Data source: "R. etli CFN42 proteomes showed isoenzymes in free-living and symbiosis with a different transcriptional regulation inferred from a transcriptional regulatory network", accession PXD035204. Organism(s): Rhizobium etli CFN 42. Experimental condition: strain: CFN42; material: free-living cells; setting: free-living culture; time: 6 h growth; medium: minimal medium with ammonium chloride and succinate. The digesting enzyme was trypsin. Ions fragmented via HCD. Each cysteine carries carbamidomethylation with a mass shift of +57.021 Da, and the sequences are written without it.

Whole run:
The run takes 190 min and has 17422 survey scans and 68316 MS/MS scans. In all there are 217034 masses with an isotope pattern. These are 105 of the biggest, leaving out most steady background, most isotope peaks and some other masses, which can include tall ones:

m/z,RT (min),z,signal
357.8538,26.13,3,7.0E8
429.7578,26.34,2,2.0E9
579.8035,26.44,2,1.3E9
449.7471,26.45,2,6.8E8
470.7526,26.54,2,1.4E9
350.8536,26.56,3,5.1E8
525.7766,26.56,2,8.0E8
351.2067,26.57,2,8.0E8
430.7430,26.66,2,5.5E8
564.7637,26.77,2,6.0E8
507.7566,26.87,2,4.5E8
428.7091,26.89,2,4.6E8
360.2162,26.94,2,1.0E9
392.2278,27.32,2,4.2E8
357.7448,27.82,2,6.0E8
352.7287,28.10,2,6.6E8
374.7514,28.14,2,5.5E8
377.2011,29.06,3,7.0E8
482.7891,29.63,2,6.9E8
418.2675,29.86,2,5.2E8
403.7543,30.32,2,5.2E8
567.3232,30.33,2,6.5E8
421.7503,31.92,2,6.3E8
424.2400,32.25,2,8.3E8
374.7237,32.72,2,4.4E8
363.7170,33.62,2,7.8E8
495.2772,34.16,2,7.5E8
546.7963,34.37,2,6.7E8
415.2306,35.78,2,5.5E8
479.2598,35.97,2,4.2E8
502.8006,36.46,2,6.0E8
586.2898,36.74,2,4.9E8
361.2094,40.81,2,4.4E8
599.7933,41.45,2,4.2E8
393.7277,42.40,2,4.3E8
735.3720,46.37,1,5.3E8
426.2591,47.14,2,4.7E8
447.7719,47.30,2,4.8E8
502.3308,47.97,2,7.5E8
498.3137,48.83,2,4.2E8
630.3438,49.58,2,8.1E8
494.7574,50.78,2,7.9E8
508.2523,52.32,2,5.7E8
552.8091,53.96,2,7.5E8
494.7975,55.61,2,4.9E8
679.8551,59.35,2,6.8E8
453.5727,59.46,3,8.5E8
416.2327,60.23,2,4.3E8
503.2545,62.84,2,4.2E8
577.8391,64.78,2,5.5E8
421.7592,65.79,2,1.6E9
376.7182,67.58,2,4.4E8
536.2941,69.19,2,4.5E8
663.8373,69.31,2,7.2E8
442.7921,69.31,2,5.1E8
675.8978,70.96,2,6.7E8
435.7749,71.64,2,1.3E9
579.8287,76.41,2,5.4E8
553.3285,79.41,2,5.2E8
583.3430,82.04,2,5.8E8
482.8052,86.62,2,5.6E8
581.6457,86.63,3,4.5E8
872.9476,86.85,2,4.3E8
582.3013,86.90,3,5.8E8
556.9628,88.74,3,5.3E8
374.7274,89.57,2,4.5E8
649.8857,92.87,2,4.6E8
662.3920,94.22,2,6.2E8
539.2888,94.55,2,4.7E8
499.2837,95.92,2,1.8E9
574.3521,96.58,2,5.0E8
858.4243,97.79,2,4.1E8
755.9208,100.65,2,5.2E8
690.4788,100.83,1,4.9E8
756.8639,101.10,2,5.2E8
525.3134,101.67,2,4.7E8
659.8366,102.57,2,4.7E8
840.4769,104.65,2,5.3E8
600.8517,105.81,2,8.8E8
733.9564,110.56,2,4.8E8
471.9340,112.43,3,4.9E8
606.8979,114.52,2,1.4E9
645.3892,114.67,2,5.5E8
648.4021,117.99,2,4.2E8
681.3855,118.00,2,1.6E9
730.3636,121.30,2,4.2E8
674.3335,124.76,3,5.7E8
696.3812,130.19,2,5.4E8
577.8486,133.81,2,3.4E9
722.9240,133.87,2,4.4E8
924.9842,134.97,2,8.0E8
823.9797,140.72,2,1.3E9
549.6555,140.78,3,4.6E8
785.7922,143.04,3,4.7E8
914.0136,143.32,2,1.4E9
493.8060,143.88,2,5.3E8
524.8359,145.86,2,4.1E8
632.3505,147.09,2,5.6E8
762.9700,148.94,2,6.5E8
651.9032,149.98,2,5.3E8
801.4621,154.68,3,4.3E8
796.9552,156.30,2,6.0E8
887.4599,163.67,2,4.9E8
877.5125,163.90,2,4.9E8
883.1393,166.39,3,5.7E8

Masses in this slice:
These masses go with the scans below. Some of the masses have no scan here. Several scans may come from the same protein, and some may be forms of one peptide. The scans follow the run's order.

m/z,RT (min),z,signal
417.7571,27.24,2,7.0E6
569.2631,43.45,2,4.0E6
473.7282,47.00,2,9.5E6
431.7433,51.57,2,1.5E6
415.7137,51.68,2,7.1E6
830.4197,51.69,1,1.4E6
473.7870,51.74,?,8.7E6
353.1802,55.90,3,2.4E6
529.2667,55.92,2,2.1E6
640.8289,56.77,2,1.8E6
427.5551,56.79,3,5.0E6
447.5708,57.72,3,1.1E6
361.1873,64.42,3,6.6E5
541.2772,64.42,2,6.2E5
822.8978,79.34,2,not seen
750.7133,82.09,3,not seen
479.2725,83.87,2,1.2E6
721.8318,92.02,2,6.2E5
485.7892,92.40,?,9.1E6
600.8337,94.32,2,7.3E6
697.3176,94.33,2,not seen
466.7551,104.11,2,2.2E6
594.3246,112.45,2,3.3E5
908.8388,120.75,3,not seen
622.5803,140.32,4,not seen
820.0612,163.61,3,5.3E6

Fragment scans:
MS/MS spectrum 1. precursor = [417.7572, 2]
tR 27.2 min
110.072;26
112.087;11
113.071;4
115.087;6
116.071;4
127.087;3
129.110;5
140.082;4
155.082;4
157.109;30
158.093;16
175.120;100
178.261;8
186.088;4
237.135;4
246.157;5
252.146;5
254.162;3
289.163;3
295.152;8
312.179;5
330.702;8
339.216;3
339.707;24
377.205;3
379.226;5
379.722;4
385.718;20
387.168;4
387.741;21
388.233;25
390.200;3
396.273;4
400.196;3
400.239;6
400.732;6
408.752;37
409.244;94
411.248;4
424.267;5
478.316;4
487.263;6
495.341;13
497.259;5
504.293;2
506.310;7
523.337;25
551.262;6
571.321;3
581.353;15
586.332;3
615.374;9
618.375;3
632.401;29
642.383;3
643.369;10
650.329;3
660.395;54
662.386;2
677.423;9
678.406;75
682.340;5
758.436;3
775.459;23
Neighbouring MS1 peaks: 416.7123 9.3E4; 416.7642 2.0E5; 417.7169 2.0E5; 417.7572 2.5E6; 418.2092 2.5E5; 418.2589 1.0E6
Best hit: RPGIVHR
Match confidence: 99%
Protein: Pseudouridine synthase (rluD, Q2K4Y2)
Labelled peaks: 175.120 [y1 +R], 312.179 [y2 +H], 411.248 [y3 +V], 581.353 [y5 +GI], 678.406 [y6 +P], 339.707 [y6++], 254.162 [b2 +RP], 424.267 [b4 +GI], 523.337 [b5 +V], 660.395 [b6 +H], 330.702 [b6++], 157.109 [y1-H2O], 158.093 [y1-NH3], 295.152 [y2-NH3], 237.135 [b2-NH3], 506.310 [b5-NH3], 642.383 [b6-H2O], 643.369 [b6-NH3], 396.273 [a4], 495.341 [a5], 632.401 [a6], 408.752 [precursor-H2O++], 409.244 [precursor-NH3++], 127.087 [internal-PG-CO], 155.082 [internal-PG], 504.293 [internal-PGIVH], 110.072 [immonium H], 112.087 [immonium R-NH3]

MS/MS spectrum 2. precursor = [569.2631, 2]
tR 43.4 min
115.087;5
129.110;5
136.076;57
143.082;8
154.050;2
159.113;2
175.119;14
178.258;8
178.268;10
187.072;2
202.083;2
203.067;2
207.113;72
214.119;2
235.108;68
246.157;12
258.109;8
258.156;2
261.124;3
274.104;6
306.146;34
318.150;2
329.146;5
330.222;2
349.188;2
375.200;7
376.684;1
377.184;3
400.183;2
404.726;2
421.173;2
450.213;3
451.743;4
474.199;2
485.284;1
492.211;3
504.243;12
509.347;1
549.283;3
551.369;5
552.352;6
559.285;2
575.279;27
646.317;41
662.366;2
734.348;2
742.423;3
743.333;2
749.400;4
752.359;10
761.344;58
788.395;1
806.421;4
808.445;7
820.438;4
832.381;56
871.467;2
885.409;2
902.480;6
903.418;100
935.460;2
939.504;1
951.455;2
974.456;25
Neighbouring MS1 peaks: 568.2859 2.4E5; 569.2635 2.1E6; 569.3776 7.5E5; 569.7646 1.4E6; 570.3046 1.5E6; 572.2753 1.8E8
Best hit: YAAADAAEEAR
Match confidence: 99%
Protein: Molybdopterin-synthase adenylyltransferase (moeB, Q2KDX1)
Labelled peaks: 175.119 [y1 +R], 246.157 [y2 +A], 375.200 [y3 +E], 504.243 [y4 +E], 575.279 [y5 +A], 646.317 [y6 +A], 761.344 [y7 +D], 832.381 [y8 +A], 903.418 [y9 +A], 974.456 [y10 +A], 235.108 [b2 +YA], 306.146 [b3 +A], 377.184 [b4 +A], 492.211 [b5 +D], 743.333 [y7-H2O], 885.409 [y9-H2O], 474.199 [b5-H2O], 207.113 [a2], 349.188 [a4], 115.087 [internal-AA-CO], 143.082 [internal-AA], 187.072 [internal-AD], 214.119 [internal-AAA], 258.109 [internal-AAD], 329.146 [internal-AAAD], 136.076 [immonium Y]

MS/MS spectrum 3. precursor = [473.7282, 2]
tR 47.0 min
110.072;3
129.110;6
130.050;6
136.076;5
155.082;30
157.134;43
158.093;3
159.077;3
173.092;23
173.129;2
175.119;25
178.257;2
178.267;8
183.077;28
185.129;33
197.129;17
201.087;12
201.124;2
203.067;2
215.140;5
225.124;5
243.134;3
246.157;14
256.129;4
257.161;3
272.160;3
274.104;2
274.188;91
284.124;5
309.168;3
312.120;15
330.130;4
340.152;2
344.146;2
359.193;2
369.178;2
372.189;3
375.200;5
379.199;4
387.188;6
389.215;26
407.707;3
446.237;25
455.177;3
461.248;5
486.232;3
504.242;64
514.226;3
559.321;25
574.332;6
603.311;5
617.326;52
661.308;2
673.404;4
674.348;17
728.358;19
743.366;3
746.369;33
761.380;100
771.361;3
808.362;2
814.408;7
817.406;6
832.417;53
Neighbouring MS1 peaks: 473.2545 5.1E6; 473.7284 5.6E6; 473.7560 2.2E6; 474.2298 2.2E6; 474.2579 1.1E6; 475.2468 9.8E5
Best hit: EAELDDVR
Match confidence: 99%
Protein: Sec-independent protein translocase protein TatB (tatB, Q2K969)
Labelled peaks: 175.119 [y1 +R], 274.188 [y2 +V], 389.215 [y3 +D], 504.242 [y4 +D], 617.326 [y5 +L], 309.168 [y5++], 746.369 [y6 +E], 817.406 [y7 +A], 201.087 [b2 +EA], 330.130 [b3 +E], 158.093 [y1-NH3], 257.161 [y2-NH3], 372.189 [y3-NH3], 486.232 [y4-H2O], 728.358 [y6-H2O], 183.077 [b2-H2O], 312.120 [b3-H2O], 173.092 [a2], 215.140 [internal-EL-CO], 225.124 [internal-EL-H2O], 243.134 [internal-EL], 344.146 [internal-LDD]
Probable co-eluting peptide: IASDIAEAR, charge 2, m/z 473.25; its peaks: 185.129 [b2], 246.157 [y2], 272.160 [b3], 375.200 [y3], 387.188 [b4], 446.237 [y4], 559.321 [y5], 674.348 [y6], 761.380 [y7], 832.417 [y8]

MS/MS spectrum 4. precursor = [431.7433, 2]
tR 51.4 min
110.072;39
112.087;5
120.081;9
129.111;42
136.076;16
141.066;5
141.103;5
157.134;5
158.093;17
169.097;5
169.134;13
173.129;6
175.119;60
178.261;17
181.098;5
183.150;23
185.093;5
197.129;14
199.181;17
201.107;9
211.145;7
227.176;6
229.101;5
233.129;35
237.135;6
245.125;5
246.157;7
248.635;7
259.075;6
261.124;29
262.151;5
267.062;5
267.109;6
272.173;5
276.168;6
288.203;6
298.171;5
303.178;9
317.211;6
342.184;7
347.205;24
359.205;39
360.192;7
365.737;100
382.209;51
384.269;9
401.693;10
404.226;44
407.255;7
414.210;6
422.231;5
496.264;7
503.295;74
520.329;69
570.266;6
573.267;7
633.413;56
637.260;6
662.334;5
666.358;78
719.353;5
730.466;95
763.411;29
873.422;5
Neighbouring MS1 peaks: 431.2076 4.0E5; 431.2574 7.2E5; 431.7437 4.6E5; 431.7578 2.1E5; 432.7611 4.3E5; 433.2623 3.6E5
Best hit: VPYVGTAR
Match confidence: 99%
Protein: Cell wall biosynthesis penicillin-binding protein, 1A family (pbp, Q2KAS0)
Labelled peaks: 175.119 [y1 +R], 246.157 [y2 +A], 347.205 [y3 +T], 404.226 [y4 +G], 503.295 [y5 +V], 666.358 [y6 +Y], 763.411 [y7 +P], 382.209 [y7++], 197.129 [b2 +VP], 360.192 [b3 +Y], 158.093 [y1-NH3], 342.184 [b3-H2O], 169.134 [a2], 112.087 [immonium R-NH3], 136.076 [immonium Y]

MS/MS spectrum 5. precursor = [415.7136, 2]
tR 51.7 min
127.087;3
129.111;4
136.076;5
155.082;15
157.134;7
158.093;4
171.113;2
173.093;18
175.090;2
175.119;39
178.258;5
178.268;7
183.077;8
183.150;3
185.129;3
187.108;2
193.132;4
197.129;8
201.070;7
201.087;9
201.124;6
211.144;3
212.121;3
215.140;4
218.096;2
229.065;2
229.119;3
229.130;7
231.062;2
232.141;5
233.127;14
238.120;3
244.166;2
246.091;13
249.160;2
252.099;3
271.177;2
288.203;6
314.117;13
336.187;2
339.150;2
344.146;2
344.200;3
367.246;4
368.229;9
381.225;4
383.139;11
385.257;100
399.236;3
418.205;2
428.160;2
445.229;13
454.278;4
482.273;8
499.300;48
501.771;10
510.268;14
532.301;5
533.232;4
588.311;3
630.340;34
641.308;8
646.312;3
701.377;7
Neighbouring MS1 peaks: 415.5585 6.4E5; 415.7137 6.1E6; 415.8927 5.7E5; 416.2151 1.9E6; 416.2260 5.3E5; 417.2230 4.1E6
Best hit: EAMNPLR
Match confidence: 99%
Protein: Sec-independent protein translocase protein TatB (tatB, Q2K969)
Labelled peaks: 175.119 [y1 +R], 288.203 [y2 +L], 385.257 [y3 +P], 499.300 [y4 +N], 630.340 [y5 +M], 701.377 [y6 +A], 201.087 [b2 +EA], 158.093 [y1-NH3], 271.177 [y2-NH3], 367.246 [y3-H2O], 368.229 [y3-NH3], 482.273 [y4-NH3], 183.077 [b2-H2O], 314.117 [b3-H2O], 428.160 [b4-H2O], 173.093 [a2], 183.150 [internal-PL-CO], 211.144 [internal-PL], 218.096 [internal-MN-CO], 246.091 [internal-MN]

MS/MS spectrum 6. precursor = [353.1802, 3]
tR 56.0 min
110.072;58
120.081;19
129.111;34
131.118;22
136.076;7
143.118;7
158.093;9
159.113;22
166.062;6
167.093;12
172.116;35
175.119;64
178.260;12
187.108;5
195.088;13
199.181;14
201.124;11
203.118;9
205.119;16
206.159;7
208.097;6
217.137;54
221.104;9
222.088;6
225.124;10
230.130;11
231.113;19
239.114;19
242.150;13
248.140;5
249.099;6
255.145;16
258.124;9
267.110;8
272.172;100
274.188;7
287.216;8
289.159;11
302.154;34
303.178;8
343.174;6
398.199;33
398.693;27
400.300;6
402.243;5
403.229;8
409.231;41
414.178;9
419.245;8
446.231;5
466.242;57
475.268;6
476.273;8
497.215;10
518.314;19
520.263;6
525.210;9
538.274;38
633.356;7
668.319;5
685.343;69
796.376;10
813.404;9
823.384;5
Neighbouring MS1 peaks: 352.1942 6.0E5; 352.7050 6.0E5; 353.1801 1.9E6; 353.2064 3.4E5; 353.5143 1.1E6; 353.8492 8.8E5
Best hit: MLQFEHPR
Match confidence: 99%
Protein: Pseudouridine synthase (rluD, Q2K4Y2)
Labelled peaks: 175.119 [y1 +R], 272.172 [y2 +P], 409.231 [y3 +H], 205.119 [y3++], 538.274 [y4 +E], 685.343 [y5 +F], 343.174 [y5++], 813.404 [y6 +Q], 520.263 [b4], 158.093 [y1-NH3], 255.145 [y2-NH3], 668.319 [y5-NH3], 796.376 [y6-NH3], 398.199 [y6-H2O++], 398.693 [y6-NH3++], 217.137 [a2], 239.114 [internal-EH-CO], 242.150 [internal-LQ], 249.099 [internal-EH-H2O], 267.110 [internal-EH], 414.178 [internal-FEH], 110.072 [immonium H], 120.081 [immonium F]

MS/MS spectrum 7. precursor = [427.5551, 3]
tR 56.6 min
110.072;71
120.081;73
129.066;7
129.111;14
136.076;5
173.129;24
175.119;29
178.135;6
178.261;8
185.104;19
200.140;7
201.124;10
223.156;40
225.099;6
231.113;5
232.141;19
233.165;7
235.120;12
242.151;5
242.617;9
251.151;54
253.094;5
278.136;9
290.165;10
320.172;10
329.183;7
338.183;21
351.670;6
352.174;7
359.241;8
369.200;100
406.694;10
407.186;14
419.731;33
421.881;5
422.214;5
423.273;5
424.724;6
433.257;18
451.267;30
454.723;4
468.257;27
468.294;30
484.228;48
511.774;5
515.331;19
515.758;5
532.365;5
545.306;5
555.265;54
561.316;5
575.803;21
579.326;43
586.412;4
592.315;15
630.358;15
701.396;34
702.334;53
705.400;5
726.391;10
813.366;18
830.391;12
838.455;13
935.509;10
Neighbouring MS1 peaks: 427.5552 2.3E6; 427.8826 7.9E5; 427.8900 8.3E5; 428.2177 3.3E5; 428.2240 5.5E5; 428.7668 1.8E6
Best hit: HLSLQFADHGR
Match confidence: 99%
Protein: Pseudouridine synthase (rluD, Q2K4Y2)
Labelled peaks: 175.119 [y1 +R], 232.141 [y2 +G], 369.200 [y3 +H], 185.104 [y3++], 484.228 [y4 +D], 242.617 [y4++], 555.265 [y5 +A], 278.136 [y5++], 702.334 [y6 +F], 351.670 [y6++], 830.391 [y7 +Q], 515.758 [y9++ +SL], 251.151 [b2 +HL], 338.183 [b3 +S], 451.267 [b4 +L], 579.326 [b5 +Q], 290.165 [b5++], 726.391 [b6 +F], 352.174 [y3-NH3], 813.366 [y7-NH3], 406.694 [y7-H2O++], 407.186 [y7-NH3++], 320.172 [b3-H2O], 433.257 [b4-H2O], 561.316 [b5-H2O], 223.156 [a2], 423.273 [a4], 421.881 [precursor-NH3+++], 173.129 [internal-LS-CO], 201.124 [internal-LS], 225.099 [internal-DH-CO], 242.151 [internal-LQ], 253.094 [internal-DH], 329.183 [internal-SLQ], 110.072 [immonium H], 120.081 [immonium F], 422.214 [precursor-NH3+++ M+1]

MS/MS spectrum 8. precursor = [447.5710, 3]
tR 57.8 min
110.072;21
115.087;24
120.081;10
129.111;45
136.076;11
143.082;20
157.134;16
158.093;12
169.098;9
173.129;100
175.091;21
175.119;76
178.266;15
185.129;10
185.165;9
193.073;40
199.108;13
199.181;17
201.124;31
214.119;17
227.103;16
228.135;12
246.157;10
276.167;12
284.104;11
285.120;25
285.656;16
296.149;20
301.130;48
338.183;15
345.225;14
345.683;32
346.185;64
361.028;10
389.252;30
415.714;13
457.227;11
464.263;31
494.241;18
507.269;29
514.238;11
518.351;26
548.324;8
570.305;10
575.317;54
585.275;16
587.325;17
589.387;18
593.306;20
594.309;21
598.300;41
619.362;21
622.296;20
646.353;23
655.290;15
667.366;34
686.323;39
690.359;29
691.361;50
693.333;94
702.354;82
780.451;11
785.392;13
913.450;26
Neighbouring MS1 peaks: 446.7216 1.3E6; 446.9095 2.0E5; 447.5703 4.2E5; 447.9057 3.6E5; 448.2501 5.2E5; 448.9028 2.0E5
Best hit: LSHPYPAGELTR
Match confidence: 99%
Protein: Probable sugar ABC transporter, ATP-binding protein (RHE_CH02081, Q2K8H1)
Labelled peaks: 175.119 [y1 +R], 276.167 [y2 +T], 389.252 [y3 +L], 575.317 [y5 +GE], 646.353 [y6 +A], 201.124 [b2 +LS], 338.183 [b3 +H], 598.300 [b5 +PY], 158.093 [y1-NH3], 173.129 [a2], 570.305 [a5], 110.072 [immonium H], 136.076 [immonium Y]

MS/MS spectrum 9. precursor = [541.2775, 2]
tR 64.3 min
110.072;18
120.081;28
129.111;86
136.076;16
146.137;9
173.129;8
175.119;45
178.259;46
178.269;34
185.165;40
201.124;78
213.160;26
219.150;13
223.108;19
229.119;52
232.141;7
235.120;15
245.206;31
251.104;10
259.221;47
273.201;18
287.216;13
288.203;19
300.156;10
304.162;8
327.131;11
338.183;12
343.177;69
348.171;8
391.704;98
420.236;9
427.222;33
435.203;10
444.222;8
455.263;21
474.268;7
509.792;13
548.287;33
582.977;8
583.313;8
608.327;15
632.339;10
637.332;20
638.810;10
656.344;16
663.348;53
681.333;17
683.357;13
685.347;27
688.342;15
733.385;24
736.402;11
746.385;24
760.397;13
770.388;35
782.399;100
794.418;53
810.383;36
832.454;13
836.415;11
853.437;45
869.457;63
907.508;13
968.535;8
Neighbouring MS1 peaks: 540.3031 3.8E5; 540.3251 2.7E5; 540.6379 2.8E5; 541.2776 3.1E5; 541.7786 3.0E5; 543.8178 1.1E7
Best hit: DIAPHMIER
Match confidence: 99%
Protein: Probable ribitol 2-dehydrogenase protein (RHE_PE00178, Q2K0H1)
Labelled peaks: 175.119 [y1 +R], 304.162 [y2 +E], 548.287 [y4 +MI], 685.347 [y5 +H], 343.177 [y5++], 782.399 [y6 +P], 391.704 [y6++], 853.437 [y7 +A], 427.222 [y7++], 229.119 [b2 +DI], 300.156 [b3 +A], 836.415 [y7-NH3], 201.124 [a2], 110.072 [immonium H]

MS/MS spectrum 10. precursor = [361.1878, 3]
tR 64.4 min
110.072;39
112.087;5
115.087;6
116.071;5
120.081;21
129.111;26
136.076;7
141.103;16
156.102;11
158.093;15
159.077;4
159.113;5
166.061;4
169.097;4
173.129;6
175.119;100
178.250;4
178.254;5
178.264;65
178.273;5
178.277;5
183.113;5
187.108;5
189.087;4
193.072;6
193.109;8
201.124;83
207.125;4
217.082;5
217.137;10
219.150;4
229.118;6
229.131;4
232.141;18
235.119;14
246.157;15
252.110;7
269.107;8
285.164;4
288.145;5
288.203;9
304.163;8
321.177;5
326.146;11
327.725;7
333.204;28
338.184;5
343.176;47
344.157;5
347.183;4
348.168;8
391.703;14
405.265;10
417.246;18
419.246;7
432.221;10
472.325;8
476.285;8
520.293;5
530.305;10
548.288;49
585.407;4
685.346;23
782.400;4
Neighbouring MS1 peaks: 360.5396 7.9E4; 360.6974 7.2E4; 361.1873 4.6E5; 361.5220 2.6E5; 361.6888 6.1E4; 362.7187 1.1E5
The same neutral mass as scan 9, in a different charge state and at about the same time. The peaks in common include scan 9's b2, y1, y2, y4, y5, y5++, y6 and y6++.
Best hit: DIAPHMIER
Match confidence: 99%
Protein: Probable ribitol 2-dehydrogenase protein (RHE_PE00178, Q2K0H1)
Labelled peaks: 175.119 [y1 +R], 304.163 [y2 +E], 417.246 [y3 +I], 548.288 [y4 +M], 685.346 [y5 +H], 343.176 [y5++], 782.400 [y6 +P], 391.703 [y6++], 229.118 [b2 +DI], 158.093 [y1-NH3], 201.124 [a2], 141.103 [internal-AP-CO], 169.097 [internal-AP], 207.125 [internal-PH-CO], 235.119 [internal-PH], 269.107 [internal-HM], 110.072 [immonium H], 112.087 [immonium R-NH3]

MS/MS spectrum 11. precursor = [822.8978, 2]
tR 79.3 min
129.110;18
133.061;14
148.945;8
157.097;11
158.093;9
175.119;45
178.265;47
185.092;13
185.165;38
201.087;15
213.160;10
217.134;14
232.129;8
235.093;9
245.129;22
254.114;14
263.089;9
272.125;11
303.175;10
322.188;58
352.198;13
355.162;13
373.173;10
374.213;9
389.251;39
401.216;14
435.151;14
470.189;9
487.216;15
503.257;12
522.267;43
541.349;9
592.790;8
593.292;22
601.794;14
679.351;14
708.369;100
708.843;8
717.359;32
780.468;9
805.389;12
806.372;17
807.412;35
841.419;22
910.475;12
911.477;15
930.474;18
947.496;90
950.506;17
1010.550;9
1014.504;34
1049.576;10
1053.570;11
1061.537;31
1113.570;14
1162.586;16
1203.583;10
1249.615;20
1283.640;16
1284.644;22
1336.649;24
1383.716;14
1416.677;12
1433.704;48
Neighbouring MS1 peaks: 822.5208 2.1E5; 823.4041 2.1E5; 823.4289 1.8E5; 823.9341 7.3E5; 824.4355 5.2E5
Best hit: not identified

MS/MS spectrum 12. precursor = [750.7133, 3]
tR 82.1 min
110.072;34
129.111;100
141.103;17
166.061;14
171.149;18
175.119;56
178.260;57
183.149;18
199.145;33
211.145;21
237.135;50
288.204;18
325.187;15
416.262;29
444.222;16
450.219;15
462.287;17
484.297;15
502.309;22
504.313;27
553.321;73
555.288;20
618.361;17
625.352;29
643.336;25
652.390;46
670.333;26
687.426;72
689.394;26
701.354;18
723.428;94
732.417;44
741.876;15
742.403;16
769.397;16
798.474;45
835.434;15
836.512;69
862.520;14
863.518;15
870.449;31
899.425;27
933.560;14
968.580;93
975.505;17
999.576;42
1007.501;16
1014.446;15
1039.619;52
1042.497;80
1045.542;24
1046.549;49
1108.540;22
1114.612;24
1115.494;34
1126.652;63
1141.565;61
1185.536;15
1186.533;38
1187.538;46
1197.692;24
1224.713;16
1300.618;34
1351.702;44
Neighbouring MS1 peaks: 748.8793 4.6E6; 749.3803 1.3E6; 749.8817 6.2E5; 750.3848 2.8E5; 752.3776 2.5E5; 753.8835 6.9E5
Best hit: VHM(ox)AHIGHPLVGDTVYGAGFR
Match confidence: 90%
Protein: Pseudouridine synthase (rluD, Q2K4Y2)
Labelled peaks: 175.119 [y1 +R], 670.333 [y6], 769.397 [y7 +V], 870.449 [y8 +T], 1042.497 [y10 +GD], 1141.565 [y11 +V], 1351.702 [y13 +PL], 1007.501 [y19++], 237.135 [b2 +VH], 899.425 [b8], 450.219 [b8++], 555.288 [b10++ +PL], 975.505 [y19-CH4SO++], 835.434 [b8-CH4SO], 110.072 [immonium H]
Probable co-eluting peptide: VDGNDYLAVHAVAR, charge 2, m/z 750.38; its peaks: 416.262 [y4], 553.321 [y5], 652.390 [y6], 723.428 [y7], 836.512 [y8], 999.576 [y9]

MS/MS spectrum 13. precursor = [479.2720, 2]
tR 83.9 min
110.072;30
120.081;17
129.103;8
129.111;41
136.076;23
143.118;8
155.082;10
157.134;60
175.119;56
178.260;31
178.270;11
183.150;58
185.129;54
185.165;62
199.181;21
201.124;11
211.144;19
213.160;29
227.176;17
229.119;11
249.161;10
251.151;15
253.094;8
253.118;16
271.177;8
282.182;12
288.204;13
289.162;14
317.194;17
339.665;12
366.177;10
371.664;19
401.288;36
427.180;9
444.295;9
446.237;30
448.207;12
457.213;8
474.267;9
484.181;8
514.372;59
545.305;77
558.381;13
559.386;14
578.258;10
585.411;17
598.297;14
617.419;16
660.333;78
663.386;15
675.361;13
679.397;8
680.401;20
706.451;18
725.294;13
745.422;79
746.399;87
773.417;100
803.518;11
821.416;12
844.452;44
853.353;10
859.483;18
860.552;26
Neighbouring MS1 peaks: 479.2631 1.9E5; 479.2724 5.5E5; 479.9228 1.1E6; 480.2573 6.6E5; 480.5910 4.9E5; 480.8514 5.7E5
Best hit: LALDVEAAR
Match confidence: 99%
Protein: Probable transcriptional regulator protein, GntR family (RHE_CH00340, Q2KDC4)
Labelled peaks: 175.119 [y1 +R], 317.194 [y3 +AA], 446.237 [y4 +E], 545.305 [y5 +V], 660.333 [y6 +D], 773.417 [y7 +L], 844.452 [y8 +A], 185.129 [b2 +LA], 157.134 [a2]

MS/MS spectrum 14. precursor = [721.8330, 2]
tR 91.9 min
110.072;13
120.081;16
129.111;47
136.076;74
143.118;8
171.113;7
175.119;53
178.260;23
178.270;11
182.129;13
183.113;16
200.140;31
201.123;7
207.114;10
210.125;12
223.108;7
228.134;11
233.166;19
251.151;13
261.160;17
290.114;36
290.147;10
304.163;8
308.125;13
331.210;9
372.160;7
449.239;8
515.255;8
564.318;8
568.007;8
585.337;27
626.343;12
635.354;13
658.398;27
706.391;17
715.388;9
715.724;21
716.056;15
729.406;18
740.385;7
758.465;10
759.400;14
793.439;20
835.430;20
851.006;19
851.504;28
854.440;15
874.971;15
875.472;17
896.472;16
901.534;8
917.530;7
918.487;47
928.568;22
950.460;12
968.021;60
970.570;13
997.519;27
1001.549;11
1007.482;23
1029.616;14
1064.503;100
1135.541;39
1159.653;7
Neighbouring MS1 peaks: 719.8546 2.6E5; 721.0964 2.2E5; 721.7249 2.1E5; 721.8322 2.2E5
Best hit: GSYAGGDEAAFIER
Match confidence: 99%
Protein: Probable transcriptional regulator protein, GntR family (RHE_CH00340, Q2KDC4)
Labelled peaks: 175.119 [y1 +R], 304.163 [y2 +E], 564.318 [y4 +FI], 635.354 [y5 +A], 706.391 [y6 +A], 835.430 [y7 +E], 950.460 [y8 +D], 1007.482 [y9 +G], 1064.503 [y10 +G], 1135.541 [y11 +A], 308.125 [b3 +GSY], 290.114 [b3-H2O], 120.081 [immonium F], 136.076 [immonium Y]

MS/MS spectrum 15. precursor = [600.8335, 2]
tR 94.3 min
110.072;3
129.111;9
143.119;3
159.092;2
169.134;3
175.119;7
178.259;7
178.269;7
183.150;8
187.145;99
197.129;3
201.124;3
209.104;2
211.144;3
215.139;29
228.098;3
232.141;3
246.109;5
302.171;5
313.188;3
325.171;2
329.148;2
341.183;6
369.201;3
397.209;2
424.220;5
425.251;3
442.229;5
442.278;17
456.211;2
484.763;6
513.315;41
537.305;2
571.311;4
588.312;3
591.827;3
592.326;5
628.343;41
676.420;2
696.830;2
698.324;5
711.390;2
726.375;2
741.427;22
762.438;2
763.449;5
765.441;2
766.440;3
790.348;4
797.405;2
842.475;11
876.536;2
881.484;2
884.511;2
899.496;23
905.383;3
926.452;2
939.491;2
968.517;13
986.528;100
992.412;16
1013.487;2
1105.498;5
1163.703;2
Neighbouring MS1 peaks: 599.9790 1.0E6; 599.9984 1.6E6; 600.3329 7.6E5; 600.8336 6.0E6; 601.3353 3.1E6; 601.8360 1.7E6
Best hit: TLSGTIDAPLGR
Match confidence: 99%
Protein: Pseudouridine synthase (rluD, Q2K4Y2)
Labelled peaks: 175.119 [y1 +R], 232.141 [y2 +G], 442.278 [y4 +PL], 513.315 [y5 +A], 628.343 [y6 +D], 741.427 [y7 +I], 842.475 [y8 +T], 899.496 [y9 +G], 986.528 [y10 +S], 215.139 [b2 +TL], 302.171 [b3 +S], 425.251 [y4-NH3], 881.484 [y9-H2O], 968.517 [y10-H2O], 484.763 [y10-H2O++], 197.129 [b2-H2O], 341.183 [b4-H2O], 442.229 [b5-H2O], 187.145 [a2], 591.827 [precursor-H2O++], 592.326 [precursor-NH3++], 183.150 [internal-PL-CO], 201.124 [internal-LS], 211.144 [internal-PL], 228.098 [internal-SGT-H2O], 246.109 [internal-SGT], 397.209 [internal-IDAP]

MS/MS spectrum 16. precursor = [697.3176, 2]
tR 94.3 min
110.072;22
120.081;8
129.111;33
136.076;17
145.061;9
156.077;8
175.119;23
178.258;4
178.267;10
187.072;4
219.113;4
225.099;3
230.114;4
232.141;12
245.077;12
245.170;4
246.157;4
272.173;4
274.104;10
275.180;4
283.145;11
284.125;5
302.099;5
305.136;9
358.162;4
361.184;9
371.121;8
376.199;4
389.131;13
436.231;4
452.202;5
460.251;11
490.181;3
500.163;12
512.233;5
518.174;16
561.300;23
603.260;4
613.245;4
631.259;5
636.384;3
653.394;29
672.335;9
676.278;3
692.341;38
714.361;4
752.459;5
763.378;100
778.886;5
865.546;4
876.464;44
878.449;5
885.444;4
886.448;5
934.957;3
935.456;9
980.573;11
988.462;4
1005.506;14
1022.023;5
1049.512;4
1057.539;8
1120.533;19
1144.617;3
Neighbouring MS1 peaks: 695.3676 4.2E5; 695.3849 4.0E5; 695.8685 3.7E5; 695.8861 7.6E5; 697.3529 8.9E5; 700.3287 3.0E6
Best hit: SGEDEIAMTVEGR
Match confidence: 99%
Protein: Hypothetical conserved protein (RHE_CH03016, Q2K5V3)
Labelled peaks: 175.119 [y1 +R], 232.141 [y2 +G], 361.184 [y3 +E], 460.251 [y4 +V], 561.300 [y5 +T], 692.341 [y6 +M], 763.378 [y7 +A], 876.464 [y8 +I], 1005.506 [y9 +E], 1120.533 [y10 +D], 145.061 [b2 +SG], 274.104 [b3 +E], 389.131 [b4 +D], 518.174 [b5 +E], 631.259 [b6 +I], 371.121 [b4-H2O], 500.163 [b5-H2O], 613.245 [b6-H2O], 490.181 [a5], 603.260 [a6], 187.072 [internal-GE], 245.077 [internal-ED], 302.099 [internal-GED], 358.162 [internal-DEI]

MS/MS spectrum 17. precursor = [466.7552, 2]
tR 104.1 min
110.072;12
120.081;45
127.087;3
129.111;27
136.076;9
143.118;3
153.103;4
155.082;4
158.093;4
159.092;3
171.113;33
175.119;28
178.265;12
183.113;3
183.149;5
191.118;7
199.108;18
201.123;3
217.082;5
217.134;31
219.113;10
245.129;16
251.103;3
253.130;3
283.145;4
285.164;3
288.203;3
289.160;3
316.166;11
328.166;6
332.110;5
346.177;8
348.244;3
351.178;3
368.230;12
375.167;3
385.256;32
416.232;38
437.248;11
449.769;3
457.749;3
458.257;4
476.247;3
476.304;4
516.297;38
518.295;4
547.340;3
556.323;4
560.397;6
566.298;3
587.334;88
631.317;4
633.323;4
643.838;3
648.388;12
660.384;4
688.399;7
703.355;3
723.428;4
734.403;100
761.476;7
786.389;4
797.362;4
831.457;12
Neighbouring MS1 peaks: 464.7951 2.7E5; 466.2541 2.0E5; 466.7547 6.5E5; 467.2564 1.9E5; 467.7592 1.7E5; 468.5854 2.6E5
Best hit: TPFAMPLR
Match confidence: 99%
Protein: Probable sugar ABC transporter, ATP-binding protein (RHE_CH02081, Q2K8H1)
Labelled peaks: 175.119 [y1 +R], 288.203 [y2 +L], 385.256 [y3 +P], 516.297 [y4 +M], 587.334 [y5 +A], 734.403 [y6 +F], 831.457 [y7 +P], 416.232 [y7++], 199.108 [b2 +TP], 346.177 [b3 +F], 158.093 [y1-NH3], 368.230 [y3-NH3], 328.166 [b3-H2O], 171.113 [a2], 457.749 [precursor-H2O++], 191.118 [internal-FA-CO], 217.134 [internal-PF-CO], 219.113 [internal-FA], 245.129 [internal-PF], 316.166 [internal-PFA], 120.081 [immonium F]

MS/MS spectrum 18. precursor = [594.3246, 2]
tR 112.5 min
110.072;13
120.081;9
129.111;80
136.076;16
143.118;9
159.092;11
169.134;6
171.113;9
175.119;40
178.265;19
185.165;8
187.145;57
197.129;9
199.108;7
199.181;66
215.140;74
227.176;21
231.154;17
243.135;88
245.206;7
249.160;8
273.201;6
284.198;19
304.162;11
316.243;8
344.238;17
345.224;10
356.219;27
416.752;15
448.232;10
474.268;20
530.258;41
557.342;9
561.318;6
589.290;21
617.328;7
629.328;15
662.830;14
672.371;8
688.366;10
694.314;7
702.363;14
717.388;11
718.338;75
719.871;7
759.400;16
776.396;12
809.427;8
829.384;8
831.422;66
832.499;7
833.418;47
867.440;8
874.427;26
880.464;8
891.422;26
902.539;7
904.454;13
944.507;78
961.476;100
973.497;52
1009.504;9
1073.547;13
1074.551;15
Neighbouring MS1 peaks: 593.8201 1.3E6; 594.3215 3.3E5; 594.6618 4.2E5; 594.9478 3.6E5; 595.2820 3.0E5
Best hit: LLGAGFVPEER
Match confidence: 99%
Protein: Probable sugar ABC transporter, ATP-binding protein (RHE_CH02081, Q2K8H1)
Labelled peaks: 175.119 [y1 +R], 304.162 [y2 +E], 530.258 [y4 +PE], 629.328 [y5 +V], 776.396 [y6 +F], 833.418 [y7 +G], 904.454 [y8 +A], 961.476 [y9 +G], 1074.551 [y10 +L], 227.176 [b2 +LL], 284.198 [b3 +G], 199.181 [a2], 120.081 [immonium F]
Probable co-eluting peptide: LELIEDEGLR, charge 2, m/z 593.82; its peaks: 243.135 [b2], 345.224 [y3], 356.219 [b3], 474.268 [y4], 718.338 [y6], 831.422 [y7], 944.507 [y8], 1073.547 [y9]

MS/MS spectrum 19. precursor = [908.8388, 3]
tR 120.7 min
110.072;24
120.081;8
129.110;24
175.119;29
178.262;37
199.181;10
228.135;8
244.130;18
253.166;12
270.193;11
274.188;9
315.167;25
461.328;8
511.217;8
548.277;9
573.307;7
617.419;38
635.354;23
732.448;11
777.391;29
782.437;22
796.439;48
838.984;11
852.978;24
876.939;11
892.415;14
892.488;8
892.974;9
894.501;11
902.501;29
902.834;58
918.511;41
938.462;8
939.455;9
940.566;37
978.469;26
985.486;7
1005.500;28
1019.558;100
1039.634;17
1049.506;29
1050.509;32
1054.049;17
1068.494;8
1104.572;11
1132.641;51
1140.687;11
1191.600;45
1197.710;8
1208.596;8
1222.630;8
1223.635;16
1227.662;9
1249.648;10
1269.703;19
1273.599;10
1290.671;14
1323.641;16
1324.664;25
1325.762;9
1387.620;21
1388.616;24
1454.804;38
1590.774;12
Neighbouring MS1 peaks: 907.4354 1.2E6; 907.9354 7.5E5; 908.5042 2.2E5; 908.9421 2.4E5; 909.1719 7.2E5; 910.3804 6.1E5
Best hit: none found

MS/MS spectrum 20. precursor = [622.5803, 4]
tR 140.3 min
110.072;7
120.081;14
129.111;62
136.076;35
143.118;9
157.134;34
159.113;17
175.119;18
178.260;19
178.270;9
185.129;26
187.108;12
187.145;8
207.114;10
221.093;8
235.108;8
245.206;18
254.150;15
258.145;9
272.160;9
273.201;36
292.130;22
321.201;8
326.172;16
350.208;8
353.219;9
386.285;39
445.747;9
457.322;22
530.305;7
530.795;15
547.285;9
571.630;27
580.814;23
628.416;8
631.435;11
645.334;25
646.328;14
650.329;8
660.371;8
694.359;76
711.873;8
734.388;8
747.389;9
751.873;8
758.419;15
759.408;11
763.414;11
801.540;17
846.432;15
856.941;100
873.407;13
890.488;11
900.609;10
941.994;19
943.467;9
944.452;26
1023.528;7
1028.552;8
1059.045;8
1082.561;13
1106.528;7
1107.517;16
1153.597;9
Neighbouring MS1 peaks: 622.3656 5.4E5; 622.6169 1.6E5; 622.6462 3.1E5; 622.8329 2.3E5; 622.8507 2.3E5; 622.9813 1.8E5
Best hit: ALSVAYGLPLDPHAHVADLSVGER
Match confidence: 99%
Protein: Probable sugar ABC transporter, ATP-binding protein (RHE_CH02081, Q2K8H1)
Labelled peaks: 175.119 [y1 +R], 547.285 [y5], 660.371 [y6 +L], 846.432 [y8 +AD], 1082.561 [y10 +HV], 1153.597 [y11 +A], 694.359 [y13++ +PH], 751.873 [y14++ +D], 856.941 [y16++ +PL], 571.630 [y16+++], 941.994 [y18++ +GL], 1023.528 [y19++ +Y], 1059.045 [y20++ +A], 185.129 [b2 +AL], 272.160 [b3 +S], 254.150 [b3-H2O], 353.219 [b4-H2O], 157.134 [a2], 159.113 [internal-SV-CO], 187.108 [internal-SV], 207.114 [internal-AY-CO], 221.093 [internal-YG], 235.108 [internal-AY], 258.145 [internal-SVA], 292.130 [internal-AYG], 326.172 [internal-PLD], 110.072 [immonium H], 136.076 [immonium Y]

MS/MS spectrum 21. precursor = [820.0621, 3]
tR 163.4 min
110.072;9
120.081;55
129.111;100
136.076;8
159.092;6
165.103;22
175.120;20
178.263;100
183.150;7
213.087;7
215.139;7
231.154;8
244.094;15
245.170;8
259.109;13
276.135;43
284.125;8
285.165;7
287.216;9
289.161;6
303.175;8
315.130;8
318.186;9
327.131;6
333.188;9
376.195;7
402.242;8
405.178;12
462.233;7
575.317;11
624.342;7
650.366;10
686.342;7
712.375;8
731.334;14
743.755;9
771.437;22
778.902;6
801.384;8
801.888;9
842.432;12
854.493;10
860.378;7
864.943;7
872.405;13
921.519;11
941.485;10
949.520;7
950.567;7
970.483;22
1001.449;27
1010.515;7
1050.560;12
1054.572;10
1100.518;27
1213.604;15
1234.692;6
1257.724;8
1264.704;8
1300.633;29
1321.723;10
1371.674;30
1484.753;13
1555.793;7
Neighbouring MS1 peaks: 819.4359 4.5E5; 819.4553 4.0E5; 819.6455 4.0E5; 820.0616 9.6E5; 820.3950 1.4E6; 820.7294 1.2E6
Best hit: FQENPDATALASLVECHLETGR
Match confidence: 99%
Protein: Pseudouridine synthase (rluD, Q2K4Y2)
Labelled peaks: 175.120 [y1 +R], 333.188 [y3 +TG], 462.233 [y4 +E], 575.317 [y5 +L], 712.375 [y6 +H], 872.405 [y7 +C], 1001.449 [y8 +E], 1100.518 [y9 +V], 1213.604 [y10 +L], 1300.633 [y11 +S], 1371.674 [y12 +A], 686.342 [y12++], 1484.753 [y13 +L], 1555.793 [y14 +A], 970.483 [y18++], 276.135 [b2 +FQ], 405.178 [b3 +E], 259.109 [b2-NH3], 284.125 [internal-PDA], 327.131 [internal-NPD], 110.072 [immonium H], 120.081 [immonium F]

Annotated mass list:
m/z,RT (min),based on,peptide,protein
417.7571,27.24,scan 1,RPGIVHR,rluD
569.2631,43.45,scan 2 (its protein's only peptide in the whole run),YAAADAAEEAR,moeB (rests on one peptide)
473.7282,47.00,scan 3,EAELDDVR,tatB
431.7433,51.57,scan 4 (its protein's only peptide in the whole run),VPYVGTAR,pbp (rests on one peptide)
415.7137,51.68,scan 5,EAMNPLR,tatB
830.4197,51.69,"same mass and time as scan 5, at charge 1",EAMNPLR,tatB
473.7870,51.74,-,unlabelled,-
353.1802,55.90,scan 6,MLQFEHPR,rluD
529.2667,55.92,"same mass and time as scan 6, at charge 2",MLQFEHPR,rluD
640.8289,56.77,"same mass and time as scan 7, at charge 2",HLSLQFADHGR,rluD
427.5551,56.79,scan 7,HLSLQFADHGR,rluD
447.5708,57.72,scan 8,LSHPYPAGELTR,"Probable sugar ABC transporter, ATP-binding protein (Q2K8H1)"
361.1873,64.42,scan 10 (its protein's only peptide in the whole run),DIAPHMIER,Probable ribitol 2-dehydrogenase protein (Q2K0H1) (rests on one peptide)
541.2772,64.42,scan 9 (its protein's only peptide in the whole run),DIAPHMIER,Probable ribitol 2-dehydrogenase protein (Q2K0H1) (rests on one peptide)
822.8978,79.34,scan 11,unlabelled,-
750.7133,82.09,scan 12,VHM(ox)AHIGHPLVGDTVYGAGFR,rluD
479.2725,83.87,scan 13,LALDVEAAR,"Probable transcriptional regulator protein, GntR family (Q2KDC4)"
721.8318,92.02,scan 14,GSYAGGDEAAFIER,"Probable transcriptional regulator protein, GntR family (Q2KDC4)"
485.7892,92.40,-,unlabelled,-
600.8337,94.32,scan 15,TLSGTIDAPLGR,rluD
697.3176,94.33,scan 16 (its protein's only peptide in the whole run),SGEDEIAMTVEGR,Hypothetical conserved protein (Q2K5V3) (rests on one peptide)
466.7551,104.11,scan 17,TPFAMPLR,"Probable sugar ABC transporter, ATP-binding protein (Q2K8H1)"
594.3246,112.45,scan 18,LLGAGFVPEER,"Probable sugar ABC transporter, ATP-binding protein (Q2K8H1)"
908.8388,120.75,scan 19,unlabelled,-
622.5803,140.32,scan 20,ALSVAYGLPLDPHAHVADLSVGER,"Probable sugar ABC transporter, ATP-binding protein (Q2K8H1)"
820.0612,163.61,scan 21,FQENPDATALASLVECHLETGR,rluD

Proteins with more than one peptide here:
- Scans 1, 6, 7, 12, 15 and 21: 6 peptides of Pseudouridine synthase (rluD, Q2K4Y2). These scans cover residues 154-160, 180-190, 208-219, 250-271, 277-297 and 323-330 of its 354 residues.
- Scans 3 and 5: 2 peptides of Sec-independent protein translocase protein TatB (tatB, Q2K969). These scans cover residues 56-63 and 80-86 of its 206 residues.
- Scans 8, 17, 18 and 20: 4 peptides of Probable sugar ABC transporter, ATP-binding protein (RHE_CH02081, Q2K8H1). These scans cover residues 127-150, 272-279, 337-347 and 488-499 of its 522 residues.
- Scans 13 and 14: 2 peptides of Probable transcriptional regulator protein, GntR family (RHE_CH00340, Q2KDC4). These scans cover residues 98-106 and 128-141 of its 225 residues.